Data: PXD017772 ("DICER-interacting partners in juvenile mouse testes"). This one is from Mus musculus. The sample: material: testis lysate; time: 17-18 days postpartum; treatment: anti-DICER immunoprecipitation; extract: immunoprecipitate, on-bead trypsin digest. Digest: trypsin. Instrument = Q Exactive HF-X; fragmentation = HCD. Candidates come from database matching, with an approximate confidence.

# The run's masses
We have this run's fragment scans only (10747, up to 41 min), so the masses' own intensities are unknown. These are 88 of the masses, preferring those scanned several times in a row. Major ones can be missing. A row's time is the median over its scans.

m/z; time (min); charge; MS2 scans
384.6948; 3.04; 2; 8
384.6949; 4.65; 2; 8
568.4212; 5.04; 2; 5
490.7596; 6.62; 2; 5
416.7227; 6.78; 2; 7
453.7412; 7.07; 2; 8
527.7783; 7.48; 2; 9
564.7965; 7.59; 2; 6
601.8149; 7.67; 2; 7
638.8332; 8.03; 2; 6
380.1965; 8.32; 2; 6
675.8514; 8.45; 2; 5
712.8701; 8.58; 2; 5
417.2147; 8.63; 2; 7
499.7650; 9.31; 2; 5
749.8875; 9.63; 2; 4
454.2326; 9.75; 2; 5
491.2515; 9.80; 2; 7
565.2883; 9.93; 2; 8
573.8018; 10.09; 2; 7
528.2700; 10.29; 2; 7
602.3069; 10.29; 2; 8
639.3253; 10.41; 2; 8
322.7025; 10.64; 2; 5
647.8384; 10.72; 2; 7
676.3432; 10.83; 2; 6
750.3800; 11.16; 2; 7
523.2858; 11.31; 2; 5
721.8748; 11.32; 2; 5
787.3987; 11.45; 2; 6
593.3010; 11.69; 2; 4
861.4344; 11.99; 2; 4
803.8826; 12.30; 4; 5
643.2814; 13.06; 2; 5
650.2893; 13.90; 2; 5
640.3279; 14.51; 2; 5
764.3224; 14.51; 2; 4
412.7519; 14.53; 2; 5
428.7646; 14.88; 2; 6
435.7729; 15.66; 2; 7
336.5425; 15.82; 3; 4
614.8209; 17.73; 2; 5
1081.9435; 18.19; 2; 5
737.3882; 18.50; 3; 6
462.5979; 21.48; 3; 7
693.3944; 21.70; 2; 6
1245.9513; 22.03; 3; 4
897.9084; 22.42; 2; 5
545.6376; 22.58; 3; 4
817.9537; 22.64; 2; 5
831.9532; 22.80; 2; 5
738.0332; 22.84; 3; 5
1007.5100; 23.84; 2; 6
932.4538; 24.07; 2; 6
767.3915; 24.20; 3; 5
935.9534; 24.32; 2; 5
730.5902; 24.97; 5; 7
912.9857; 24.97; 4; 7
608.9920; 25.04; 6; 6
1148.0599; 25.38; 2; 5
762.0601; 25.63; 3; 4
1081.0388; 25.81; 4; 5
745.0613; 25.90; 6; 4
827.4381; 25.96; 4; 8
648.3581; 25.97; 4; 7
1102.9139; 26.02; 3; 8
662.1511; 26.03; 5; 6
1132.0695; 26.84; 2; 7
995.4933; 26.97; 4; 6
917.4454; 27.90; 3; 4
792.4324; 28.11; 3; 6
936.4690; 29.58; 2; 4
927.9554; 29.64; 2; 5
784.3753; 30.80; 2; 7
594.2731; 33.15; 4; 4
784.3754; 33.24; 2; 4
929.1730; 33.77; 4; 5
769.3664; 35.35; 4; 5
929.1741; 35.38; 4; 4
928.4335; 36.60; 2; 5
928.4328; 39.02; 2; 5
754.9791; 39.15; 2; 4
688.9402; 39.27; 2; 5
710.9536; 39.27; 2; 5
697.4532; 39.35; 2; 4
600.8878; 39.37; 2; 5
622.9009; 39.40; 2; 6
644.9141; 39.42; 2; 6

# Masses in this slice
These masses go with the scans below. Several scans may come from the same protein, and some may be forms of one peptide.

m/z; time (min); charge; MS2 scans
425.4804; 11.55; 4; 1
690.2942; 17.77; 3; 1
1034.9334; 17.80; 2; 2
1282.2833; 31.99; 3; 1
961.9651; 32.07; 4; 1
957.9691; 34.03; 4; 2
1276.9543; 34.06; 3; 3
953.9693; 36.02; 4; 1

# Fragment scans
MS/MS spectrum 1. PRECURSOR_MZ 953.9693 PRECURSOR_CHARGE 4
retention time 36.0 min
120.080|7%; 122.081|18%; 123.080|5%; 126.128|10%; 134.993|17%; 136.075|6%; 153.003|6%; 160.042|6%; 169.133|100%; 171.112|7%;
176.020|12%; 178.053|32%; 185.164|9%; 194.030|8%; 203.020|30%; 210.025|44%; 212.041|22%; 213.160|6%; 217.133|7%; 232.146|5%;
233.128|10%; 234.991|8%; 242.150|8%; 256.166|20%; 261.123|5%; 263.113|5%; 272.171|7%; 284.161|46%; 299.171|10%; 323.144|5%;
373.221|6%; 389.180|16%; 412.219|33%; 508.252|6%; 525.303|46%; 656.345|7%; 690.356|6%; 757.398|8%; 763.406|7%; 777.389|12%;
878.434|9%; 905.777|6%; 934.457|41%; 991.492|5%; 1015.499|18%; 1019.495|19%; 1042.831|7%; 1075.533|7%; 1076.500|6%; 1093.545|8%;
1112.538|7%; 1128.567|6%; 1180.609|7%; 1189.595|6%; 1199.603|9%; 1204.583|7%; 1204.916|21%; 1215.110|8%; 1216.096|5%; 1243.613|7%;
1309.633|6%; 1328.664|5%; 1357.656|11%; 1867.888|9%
Interpretation: (ac)-AGLQLMTPASSPMGPFFGLPWQQEAIHDNIYTPR
Confidence: 99%
Assignments: 120.080 = imm(F); 136.075 = imm(Y); 171.112 = int. GL; 242.150 = int. LQ; 256.166 = a3; 272.171 = y2; 284.161 = b3; 299.171 = int. GLQ; 373.221 = y3; 412.219 = b4; 508.252 = y8^2+; 525.303 = b5; 656.345 = b6; 757.398 = b7; 763.406 = y6; 878.434 = y7; 934.457 = y15^2+; 1015.499 = y8; 1019.495 = y17^2+; 1128.567 = y9; 1199.603 = y10; 1215.110 = y20^2+; 1243.613 = y21^2+; 1309.633 = b13-18; 1328.664 = y11; 1357.656 = y23^2+; 1867.888 = y15

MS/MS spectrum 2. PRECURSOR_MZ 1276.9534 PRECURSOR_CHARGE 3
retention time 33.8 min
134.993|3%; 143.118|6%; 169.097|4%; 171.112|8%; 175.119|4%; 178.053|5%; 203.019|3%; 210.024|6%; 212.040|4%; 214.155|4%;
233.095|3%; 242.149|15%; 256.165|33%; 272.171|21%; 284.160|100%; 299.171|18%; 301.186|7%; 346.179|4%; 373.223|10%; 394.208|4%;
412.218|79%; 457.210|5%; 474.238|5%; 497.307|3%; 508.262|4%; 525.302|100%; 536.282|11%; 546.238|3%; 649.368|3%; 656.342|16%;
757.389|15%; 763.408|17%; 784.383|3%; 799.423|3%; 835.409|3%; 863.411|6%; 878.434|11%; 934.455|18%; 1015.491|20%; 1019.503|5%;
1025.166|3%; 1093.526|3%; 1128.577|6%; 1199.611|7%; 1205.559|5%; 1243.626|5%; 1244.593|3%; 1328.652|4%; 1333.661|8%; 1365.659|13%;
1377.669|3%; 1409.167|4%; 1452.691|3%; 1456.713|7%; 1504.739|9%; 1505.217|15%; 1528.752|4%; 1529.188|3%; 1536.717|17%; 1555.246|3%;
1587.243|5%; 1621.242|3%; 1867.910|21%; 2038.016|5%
Compared with scan 1, this peptide measures about 15.99 Da heavier. Shared peaks include scan 1's y8, y9, y10, y11, y15, y15^2+, y17^2+ and y21^2+. Moved by the same mass, divided by the ion's charge: scan 1's y23^2+ to 1365.659.
Interpretation: (ac)-AGLQLMTPASSPM(ox)GPFFGLPWQQEAIHDNIYTPR
Confidence: 99%
Assignments: 143.118 = int. GL-28; 169.097 = int. PA; 171.112 = int. GL; 175.119 = y1; 214.155 = int. LQ-28; 233.095 = int. MT; 242.149 = int. LQ; 256.165 = a3; 272.171 = y2; 284.160 = b3; 299.171 = int. GLQ; 346.179 = int. LMT; 373.223 = y3; 394.208 = b4-18; 412.218 = b4; 474.238 = int. QLMT; 497.307 = a5; 525.302 = b5; 536.282 = y4; 546.238 = int. PM(ox)GPF; 649.368 = y5; 656.342 = b6; 757.389 = b7; 763.408 = y6; 784.383 = y13-17^2+; 878.434 = y7; 934.455 = y15^2+; 1015.491 = y8; 1019.503 = y17^2+; 1128.577 = y9; 1199.611 = y10; 1243.626 = y21^2+; 1328.652 = y11; 1333.661 = y23-64^2+; 1365.659 = y23^2+; 1409.167 = y24^2+; 1452.691 = y25^2+; 1456.713 = y12; 1504.739 = y27-64^2+; 1536.717 = y27^2+; 1587.243 = y28^2+; 1867.910 = y15; 2038.016 = y17

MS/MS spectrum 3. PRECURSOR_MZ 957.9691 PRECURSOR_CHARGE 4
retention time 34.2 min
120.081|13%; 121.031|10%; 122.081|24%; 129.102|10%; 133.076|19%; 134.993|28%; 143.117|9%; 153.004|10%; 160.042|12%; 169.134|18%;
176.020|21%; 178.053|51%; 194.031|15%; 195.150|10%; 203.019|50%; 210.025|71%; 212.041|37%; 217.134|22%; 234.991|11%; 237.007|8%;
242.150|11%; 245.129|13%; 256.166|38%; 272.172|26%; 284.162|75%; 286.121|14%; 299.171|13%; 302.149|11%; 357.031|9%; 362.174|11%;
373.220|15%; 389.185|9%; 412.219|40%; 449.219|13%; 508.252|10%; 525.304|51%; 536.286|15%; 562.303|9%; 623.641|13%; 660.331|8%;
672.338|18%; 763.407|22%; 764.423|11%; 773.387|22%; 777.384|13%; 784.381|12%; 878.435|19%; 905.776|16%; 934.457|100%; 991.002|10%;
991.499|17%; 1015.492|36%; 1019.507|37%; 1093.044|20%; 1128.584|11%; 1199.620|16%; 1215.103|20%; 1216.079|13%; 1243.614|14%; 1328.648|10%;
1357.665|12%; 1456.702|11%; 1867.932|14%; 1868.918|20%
Same neutral mass as scan 2, in a different charge state and at about the same time. A modification may sit on another residue here, which would move the fragments between the two sites. Recurring here: that scan's y9, y10, y11, y12, y15, y15^2+, y17^2+ and y21^2+.
Interpretation: (ac)-AGLQLM(ox)TPASSPMGPFFGLPWQQEAIHDNIYTPR
Confidence: 99%
Assignments: 120.081 = imm(F); 217.134 = int. PF-28; 242.150 = int. LQ; 245.129 = int. PF; 256.166 = a3; 272.172 = y2; 284.162 = b3; 286.121 = int. PMG; 299.171 = int. GLQ; 302.149 = int. GPF; 362.174 = int. LM(ox)T; 373.220 = y3; 389.185 = int. QLM(ox); 412.219 = b4; 449.219 = int. GPFF; 508.252 = y8^2+; 525.304 = b5; 536.286 = y4; 562.303 = int. PFFGL; 672.338 = b6; 763.407 = y6; 773.387 = b7; 784.381 = y13-17^2+; 878.435 = y7; 934.457 = y15^2+; 991.002 = y16^2+; 991.499 = y16^2+ isotope; 1015.492 = y8; 1019.507 = y17^2+; 1093.044 = y18^2+; 1128.584 = y9; 1199.620 = y10; 1215.103 = y20^2+; 1243.614 = y21^2+; 1328.648 = y11; 1357.665 = y23^2+; 1456.702 = y12; 1867.932 = y15

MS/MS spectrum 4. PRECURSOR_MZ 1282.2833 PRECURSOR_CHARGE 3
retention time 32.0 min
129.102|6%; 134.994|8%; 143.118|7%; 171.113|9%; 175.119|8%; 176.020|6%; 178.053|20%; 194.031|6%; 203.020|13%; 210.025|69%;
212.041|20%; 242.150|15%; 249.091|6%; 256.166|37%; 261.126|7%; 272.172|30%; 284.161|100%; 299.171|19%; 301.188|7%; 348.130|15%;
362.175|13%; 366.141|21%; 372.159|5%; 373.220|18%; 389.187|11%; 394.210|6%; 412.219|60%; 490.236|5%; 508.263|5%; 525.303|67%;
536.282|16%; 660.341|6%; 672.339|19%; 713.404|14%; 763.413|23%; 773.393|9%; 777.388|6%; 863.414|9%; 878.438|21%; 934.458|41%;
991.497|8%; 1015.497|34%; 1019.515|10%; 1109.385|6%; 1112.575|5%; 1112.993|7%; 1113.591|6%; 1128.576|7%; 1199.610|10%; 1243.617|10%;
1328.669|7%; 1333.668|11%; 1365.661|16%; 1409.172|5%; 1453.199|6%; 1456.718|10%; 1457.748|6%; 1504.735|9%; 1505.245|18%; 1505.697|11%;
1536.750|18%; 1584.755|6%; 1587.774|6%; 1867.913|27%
Relative to scan 3, this peptide measures about 15.98 Da heavier. Shared peaks include scan 3's y9, y10, y11, y12, y15, y15^2+, y17^2+ and y21^2+. Moved by the same mass, divided by the ion's charge: scan 3's y23^2+ to 1365.661.
Interpretation: (ac)-AGLQLM(ox)TPASSPM(ox)GPFFGLPWQQEAIHDNIYTPR
Confidence: 99%
Assignments: 143.118 = int. GL-28; 171.113 = int. GL; 175.119 = y1; 242.150 = int. LQ; 249.091 = int. M(ox)T; 256.166 = a3; 261.126 = int. LM(ox); 272.172 = y2; 284.161 = b3; 299.171 = int. GLQ; 362.175 = int. LM(ox)T; 373.220 = y3; 389.187 = int. QLM(ox); 394.210 = b4-18; 412.219 = b4; 490.236 = int. QLM(ox)T; 525.303 = b5; 536.282 = y4; 672.339 = b6; 763.413 = y6; 773.393 = b7; 878.438 = y7; 934.458 = y15^2+; 1015.497 = y8; 1019.515 = y17^2+; 1128.576 = y9; 1199.610 = y10; 1243.617 = y21^2+; 1328.669 = y11; 1333.668 = y23-64^2+; 1365.661 = y23^2+; 1409.172 = y24^2+; 1456.718 = y12; 1504.735 = y27-64^2+; 1505.245 = y27-64^2+ isotope; 1536.750 = y27^2+; 1867.913 = y15

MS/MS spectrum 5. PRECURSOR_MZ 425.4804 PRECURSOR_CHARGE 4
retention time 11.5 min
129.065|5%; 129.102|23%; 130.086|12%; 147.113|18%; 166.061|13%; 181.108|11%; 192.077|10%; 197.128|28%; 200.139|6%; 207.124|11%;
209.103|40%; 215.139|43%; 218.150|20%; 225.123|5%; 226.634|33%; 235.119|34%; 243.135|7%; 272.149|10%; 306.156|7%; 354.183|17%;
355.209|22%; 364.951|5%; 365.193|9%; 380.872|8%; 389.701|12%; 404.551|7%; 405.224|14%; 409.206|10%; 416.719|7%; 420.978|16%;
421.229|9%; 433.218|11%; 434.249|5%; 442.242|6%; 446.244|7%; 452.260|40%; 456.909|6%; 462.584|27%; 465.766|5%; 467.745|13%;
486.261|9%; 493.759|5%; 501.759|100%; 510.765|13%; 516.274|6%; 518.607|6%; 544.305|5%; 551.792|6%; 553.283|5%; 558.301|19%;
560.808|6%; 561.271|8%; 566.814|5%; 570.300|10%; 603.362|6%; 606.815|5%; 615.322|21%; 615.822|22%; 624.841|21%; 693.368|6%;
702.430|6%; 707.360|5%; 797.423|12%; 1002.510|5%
Interpretation: ELAHQIRGDLNPHAK
Confidence: 99%
Assignments: 129.102 = y1-18; 130.086 = y1-17; 147.113 = y1; 181.108 = int. AH-28; 200.139 = y2-18; 207.124 = int. PH-28; 209.103 = int. AH; 215.139 = a2; 218.150 = y2; 225.123 = b2-18; 226.634 = y4^2+; 235.119 = int. PH; 243.135 = b2; 306.156 = int. PHA; 355.209 = y3; 364.951 = y13^4+; 420.978 = p-18^4+; 421.229 = p-17^4+; 433.218 = b4-18; 434.249 = y4-18; 442.242 = int. IRGD; 452.260 = y4; 462.584 = y12^3+; 486.261 = y13^3+; 501.759 = b9-18^2+; 510.765 = b9^2+; 558.301 = b10-18^2+; 560.808 = y10^2+; 561.271 = b5-18; 615.322 = b11-18^2+; 615.822 = b11-17^2+; 624.841 = y11^2+; 693.368 = y12^2+; 1002.510 = b9-18

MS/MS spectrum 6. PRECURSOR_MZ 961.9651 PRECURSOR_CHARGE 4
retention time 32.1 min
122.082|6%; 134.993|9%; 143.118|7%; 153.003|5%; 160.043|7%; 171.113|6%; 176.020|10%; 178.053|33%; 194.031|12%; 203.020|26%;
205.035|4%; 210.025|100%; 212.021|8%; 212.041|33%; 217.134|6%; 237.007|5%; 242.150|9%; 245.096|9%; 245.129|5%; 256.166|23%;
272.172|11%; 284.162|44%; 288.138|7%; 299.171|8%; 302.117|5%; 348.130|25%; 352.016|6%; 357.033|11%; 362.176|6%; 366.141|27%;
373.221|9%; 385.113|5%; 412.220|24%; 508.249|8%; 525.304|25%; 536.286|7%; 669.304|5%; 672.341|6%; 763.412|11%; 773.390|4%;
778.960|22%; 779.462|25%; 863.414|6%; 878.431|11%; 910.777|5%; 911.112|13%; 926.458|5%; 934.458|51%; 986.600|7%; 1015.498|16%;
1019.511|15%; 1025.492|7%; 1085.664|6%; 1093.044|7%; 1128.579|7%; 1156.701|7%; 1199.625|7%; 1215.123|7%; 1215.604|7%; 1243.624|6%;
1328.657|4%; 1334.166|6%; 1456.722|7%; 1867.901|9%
Same neutral mass as scan 4, at another charge and at about the same time. The peaks in common include scan 4's y9, y10, y11, y12, y15, y15^2+, y17^2+ and y21^2+.
Interpretation: (ac)-AGLQLM(ox)TPASSPM(ox)GPFFGLPWQQEAIHDNIYTPR
Confidence: 99%
Assignments: 256.166 = a3; 272.172 = y2; 284.162 = b3; 299.171 = int. GLQ; 302.117 = int. PM(ox)G; 362.176 = int. LM(ox)T; 373.221 = y3; 412.220 = b4; 508.249 = y8^2+; 525.304 = b5; 536.286 = y4; 669.304 = int. PWQQE; 672.341 = b6; 763.412 = y6; 773.390 = b7; 878.431 = y7; 910.777 = y23^3+; 911.112 = y23^3+ isotope; 934.458 = y15^2+; 1015.498 = y8; 1019.511 = y17^2+; 1093.044 = y18^2+; 1128.579 = y9; 1199.625 = y10; 1215.123 = y20^2+; 1243.624 = y21^2+; 1328.657 = y11; 1456.722 = y12; 1867.901 = y15

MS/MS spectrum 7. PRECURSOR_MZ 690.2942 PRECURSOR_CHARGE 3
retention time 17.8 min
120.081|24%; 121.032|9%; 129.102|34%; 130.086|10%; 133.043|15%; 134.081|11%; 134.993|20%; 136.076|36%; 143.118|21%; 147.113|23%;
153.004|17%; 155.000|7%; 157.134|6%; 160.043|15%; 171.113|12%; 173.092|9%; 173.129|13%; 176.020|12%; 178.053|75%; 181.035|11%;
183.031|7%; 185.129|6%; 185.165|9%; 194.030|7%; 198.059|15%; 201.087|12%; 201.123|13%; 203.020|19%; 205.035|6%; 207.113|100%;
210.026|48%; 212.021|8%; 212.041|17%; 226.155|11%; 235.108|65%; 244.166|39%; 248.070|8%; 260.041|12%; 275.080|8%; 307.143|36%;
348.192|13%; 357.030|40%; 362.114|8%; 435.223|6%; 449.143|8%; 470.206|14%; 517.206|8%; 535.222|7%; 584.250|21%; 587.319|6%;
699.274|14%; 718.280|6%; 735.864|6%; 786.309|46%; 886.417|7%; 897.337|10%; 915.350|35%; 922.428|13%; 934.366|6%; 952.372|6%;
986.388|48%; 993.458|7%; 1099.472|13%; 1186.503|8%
Interpretation: SFISSC(cam)NSSLAESDNYC(cam)K
Confidence: 99%
Assignments: 120.081 = imm(F); 129.102 = y1-18; 130.086 = y1-17; 133.043 = imm(C(cam)); 136.076 = imm(Y); 147.113 = y1; 157.134 = int. LA-28; 173.092 = int. AE-28; 173.129 = int. IS-28; 185.129 = int. LA; 201.087 = int. AE; 201.123 = int. IS; 207.113 = a2; 235.108 = b2; 248.070 = int. SC(cam); 275.080 = int. C(cam)N; 307.143 = y2; 348.192 = b3; 362.114 = int. SC(cam)N; 435.223 = b4; 449.143 = int. SSC(cam)N; 470.206 = y3; 584.250 = y4; 699.274 = y5; 786.309 = y6; 897.337 = y7-18; 915.350 = y7; 986.388 = y8; 1099.472 = y9; 1186.503 = y10

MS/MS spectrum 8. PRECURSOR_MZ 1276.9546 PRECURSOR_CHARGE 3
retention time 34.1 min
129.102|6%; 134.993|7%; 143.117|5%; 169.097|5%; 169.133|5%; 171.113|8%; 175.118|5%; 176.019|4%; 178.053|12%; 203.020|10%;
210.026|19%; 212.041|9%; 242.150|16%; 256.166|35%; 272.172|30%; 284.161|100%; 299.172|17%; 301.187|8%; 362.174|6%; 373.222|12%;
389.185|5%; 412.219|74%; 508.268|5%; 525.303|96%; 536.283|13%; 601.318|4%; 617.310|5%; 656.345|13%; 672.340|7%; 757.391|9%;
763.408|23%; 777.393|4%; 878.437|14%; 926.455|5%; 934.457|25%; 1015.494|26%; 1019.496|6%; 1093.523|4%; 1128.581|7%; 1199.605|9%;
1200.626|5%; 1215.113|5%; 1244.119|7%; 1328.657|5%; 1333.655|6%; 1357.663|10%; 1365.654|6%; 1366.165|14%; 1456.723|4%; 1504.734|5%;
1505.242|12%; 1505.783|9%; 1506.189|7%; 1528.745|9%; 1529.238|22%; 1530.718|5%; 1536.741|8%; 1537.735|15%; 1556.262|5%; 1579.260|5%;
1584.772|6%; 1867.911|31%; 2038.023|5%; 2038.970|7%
Same precursor as scan 2 and at about the same time. Shared peaks include that scan's y10, y11, y12, y15, y15^2+, y17, y23^2+ and y27^2+.
Interpretation: (ac)-AGLQLMTPASSPM(ox)GPFFGLPWQQEAIHDNIYTPR
Confidence: 85%
Other candidates: (ac)-AGLQLM(ox)TPASSPMGPFFGLPWQQEAIHDNIYTPR [10%]
The peaks do not settle the modification site.
Assignments (best match): 143.117 = int. GL-28; 169.097 = int. PA; 171.113 = int. GL; 175.118 = y1; 242.150 = int. LQ; 256.166 = a3; 272.172 = y2; 284.161 = b3; 299.172 = int. GLQ; 373.222 = y3; 412.219 = b4; 525.303 = b5; 536.283 = y4; 656.345 = b6; 757.391 = b7; 763.408 = y6; 878.437 = y7; 934.457 = y15^2+; 1015.494 = y8; 1128.581 = y9; 1199.605 = y10; 1215.113 = y20^2+; 1328.657 = y11; 1333.655 = y23-64^2+; 1365.654 = y23^2+; 1366.165 = y23^2+ isotope; 1456.723 = y12; 1504.734 = y27-64^2+; 1505.242 = y27-64^2+ isotope; 1536.741 = y27^2+; 1584.772 = y13; 1867.911 = y15; 2038.023 = y17

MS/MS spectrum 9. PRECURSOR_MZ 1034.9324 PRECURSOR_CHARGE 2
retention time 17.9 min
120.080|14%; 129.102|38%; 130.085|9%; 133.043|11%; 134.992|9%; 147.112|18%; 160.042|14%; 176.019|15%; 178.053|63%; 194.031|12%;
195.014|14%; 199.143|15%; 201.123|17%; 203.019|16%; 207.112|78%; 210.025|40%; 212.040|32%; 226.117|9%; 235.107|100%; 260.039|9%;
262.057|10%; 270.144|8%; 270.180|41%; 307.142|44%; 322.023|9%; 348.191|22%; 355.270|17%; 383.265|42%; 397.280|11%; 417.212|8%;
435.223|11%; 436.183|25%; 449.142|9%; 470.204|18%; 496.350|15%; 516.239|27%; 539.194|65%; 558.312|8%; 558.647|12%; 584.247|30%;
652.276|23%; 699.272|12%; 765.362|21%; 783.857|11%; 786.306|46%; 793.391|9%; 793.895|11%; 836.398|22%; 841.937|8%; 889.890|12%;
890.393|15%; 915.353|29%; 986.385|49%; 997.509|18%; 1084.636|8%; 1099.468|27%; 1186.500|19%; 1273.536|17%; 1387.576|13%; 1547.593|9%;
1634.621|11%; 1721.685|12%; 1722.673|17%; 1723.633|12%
The same neutral mass as scan 7, in a different charge state and at about the same time. Shared peaks include scan 7's y3, y4, y5, y6, y7, y8, y9 and y10.
Interpretation: SFISSC(cam)NSSLAESDNYC(cam)K
Confidence: 99%
Assignments: 120.080 = imm(F); 129.102 = y1-18; 130.085 = y1-17; 133.043 = imm(C(cam)); 147.112 = y1; 201.123 = int. IS; 207.112 = a2; 235.107 = b2; 307.142 = y2; 348.191 = b3; 417.212 = b4-18; 435.223 = b4; 449.142 = int. SSC(cam)N; 470.204 = y3; 584.247 = y4; 699.272 = y5; 786.306 = y6; 915.353 = y7; 986.385 = y8; 1099.468 = y9; 1186.500 = y10; 1273.536 = y11; 1387.576 = y12; 1547.593 = y13; 1634.621 = y14; 1721.685 = y15

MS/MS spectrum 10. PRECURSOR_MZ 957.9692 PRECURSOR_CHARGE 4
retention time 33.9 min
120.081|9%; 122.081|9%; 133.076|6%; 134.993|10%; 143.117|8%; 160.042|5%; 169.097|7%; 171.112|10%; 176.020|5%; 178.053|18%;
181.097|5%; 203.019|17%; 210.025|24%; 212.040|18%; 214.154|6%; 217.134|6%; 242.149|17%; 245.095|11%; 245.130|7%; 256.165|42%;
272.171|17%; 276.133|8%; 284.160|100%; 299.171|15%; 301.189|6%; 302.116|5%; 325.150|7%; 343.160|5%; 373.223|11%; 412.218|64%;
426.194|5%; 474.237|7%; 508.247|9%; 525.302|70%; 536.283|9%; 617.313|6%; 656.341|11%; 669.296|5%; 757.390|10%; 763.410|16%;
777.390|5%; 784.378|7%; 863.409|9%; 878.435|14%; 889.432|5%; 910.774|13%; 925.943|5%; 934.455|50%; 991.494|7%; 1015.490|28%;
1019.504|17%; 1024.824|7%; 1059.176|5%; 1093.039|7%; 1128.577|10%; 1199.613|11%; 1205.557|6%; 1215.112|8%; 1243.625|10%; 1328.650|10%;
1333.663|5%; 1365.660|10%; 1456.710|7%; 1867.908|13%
The same precursor as scan 3 and at about the same time. A modification may sit on another residue here, which would move the fragments between the two sites. Recurring here: scan 3's y11, y12, y15, y15^2+, y17^2+, y18^2+, y20^2+ and y21^2+.
Interpretation: (ac)-AGLQLMTPASSPM(ox)GPFFGLPWQQEAIHDNIYTPR
Confidence: 99%
Assignments: 120.081 = imm(F); 143.117 = int. GL-28; 169.097 = int. PA; 171.112 = int. GL; 214.154 = int. LQ-28; 242.149 = int. LQ; 245.095 = int. PM(ox); 245.130 = int. LM; 256.165 = a3; 272.171 = y2; 284.160 = b3; 299.171 = int. GLQ; 302.116 = int. PM(ox)G; 343.160 = int. DNI; 373.223 = y3; 412.218 = b4; 474.237 = int. QLMT; 508.247 = y8^2+; 525.302 = b5; 536.283 = y4; 656.341 = b6; 669.296 = int. PWQQE; 757.390 = b7; 763.410 = y6; 784.378 = y13-17^2+; 878.435 = y7; 910.774 = y23^3+; 925.943 = y15-17^2+; 934.455 = y15^2+; 1015.490 = y8; 1019.504 = y17^2+; 1024.824 = y27^3+; 1093.039 = y18^2+; 1128.577 = y9; 1199.613 = y10; 1215.112 = y20^2+; 1243.625 = y21^2+; 1328.650 = y11; 1333.663 = y23-64^2+; 1365.660 = y23^2+; 1456.710 = y12; 1867.908 = y15

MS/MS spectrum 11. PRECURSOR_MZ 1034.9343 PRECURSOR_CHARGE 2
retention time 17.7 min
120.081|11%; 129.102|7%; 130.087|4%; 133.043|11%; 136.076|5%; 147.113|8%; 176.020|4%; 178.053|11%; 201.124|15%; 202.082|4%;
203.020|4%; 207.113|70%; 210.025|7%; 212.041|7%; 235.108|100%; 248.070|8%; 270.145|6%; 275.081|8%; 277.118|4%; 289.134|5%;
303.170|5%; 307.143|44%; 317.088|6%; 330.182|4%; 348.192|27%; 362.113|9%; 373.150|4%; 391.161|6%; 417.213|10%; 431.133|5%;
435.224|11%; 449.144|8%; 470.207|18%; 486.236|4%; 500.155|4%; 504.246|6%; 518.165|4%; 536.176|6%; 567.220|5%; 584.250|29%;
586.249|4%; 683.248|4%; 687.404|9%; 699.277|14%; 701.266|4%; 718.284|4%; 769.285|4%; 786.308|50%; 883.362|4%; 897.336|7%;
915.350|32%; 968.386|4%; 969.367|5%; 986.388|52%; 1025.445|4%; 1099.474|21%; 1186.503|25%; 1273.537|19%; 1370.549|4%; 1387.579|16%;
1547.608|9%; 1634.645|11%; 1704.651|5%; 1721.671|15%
The same precursor as scan 9 and at about the same time. The peaks in common include that scan's y8, y9, y10, y11, y12, y13, y14 and y15.
Interpretation: SFISSC(cam)NSSLAESDNYC(cam)K
Confidence: 99%
Assignments: 120.081 = imm(F); 129.102 = y1-18; 130.087 = y1-17; 133.043 = imm(C(cam)); 136.076 = imm(Y); 147.113 = y1; 201.124 = int. IS; 202.082 = int. NS; 207.113 = a2; 235.108 = b2; 248.070 = int. SC(cam); 275.081 = int. C(cam)N; 289.134 = y2-18; 307.143 = y2; 330.182 = b3-18; 348.192 = b3; 362.113 = int. SC(cam)N; 417.213 = b4-18; 435.224 = b4; 449.144 = int. SSC(cam)N; 470.207 = y3; 504.246 = b5-18; 567.220 = y4-17; 584.250 = y4; 699.277 = y5; 769.285 = y6-17; 786.308 = y6; 883.362 = b8; 897.336 = y7-18; 915.350 = y7; 968.386 = y8-18; 969.367 = y8-17; 986.388 = y8; 1099.474 = y9; 1186.503 = y10; 1273.537 = y11; 1370.549 = y12-17; 1387.579 = y12; 1547.608 = y13; 1634.645 = y14; 1704.651 = y15-17; 1721.671 = y15

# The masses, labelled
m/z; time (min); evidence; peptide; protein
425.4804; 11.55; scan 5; ELAHQIRGDLNPHAK; Dicer1
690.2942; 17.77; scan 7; SFISSC(cam)NSSLAESDNYC(cam)K; a variant or close relative of Dicer1
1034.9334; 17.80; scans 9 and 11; SFISSC(cam)NSSLAESDNYC(cam)K; a variant or close relative of Dicer1
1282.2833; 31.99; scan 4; (ac)-AGLQLM(ox)TPASSPM(ox)GPFFGLPWQQEAIHDNIYTPR; Dicer1
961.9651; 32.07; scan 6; (ac)-AGLQLM(ox)TPASSPM(ox)GPFFGLPWQQEAIHDNIYTPR; Dicer1
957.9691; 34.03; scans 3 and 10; (ac)-AGLQLM(ox)TPASSPMGPFFGLPWQQEAIHDNIYTPR; Dicer1
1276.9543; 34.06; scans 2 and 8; (ac)-AGLQLMTPASSPM(ox)GPFFGLPWQQEAIHDNIYTPR; Dicer1
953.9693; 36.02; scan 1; (ac)-AGLQLMTPASSPMGPFFGLPWQQEAIHDNIYTPR; Dicer1

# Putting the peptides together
- Scans 1, 2, 3, 4, 5, 6, 7, 8, 9, 10 and 11: 3 peptides of Endoribonuclease Dicer (Dicer1, Q8R418) or of its close relatives.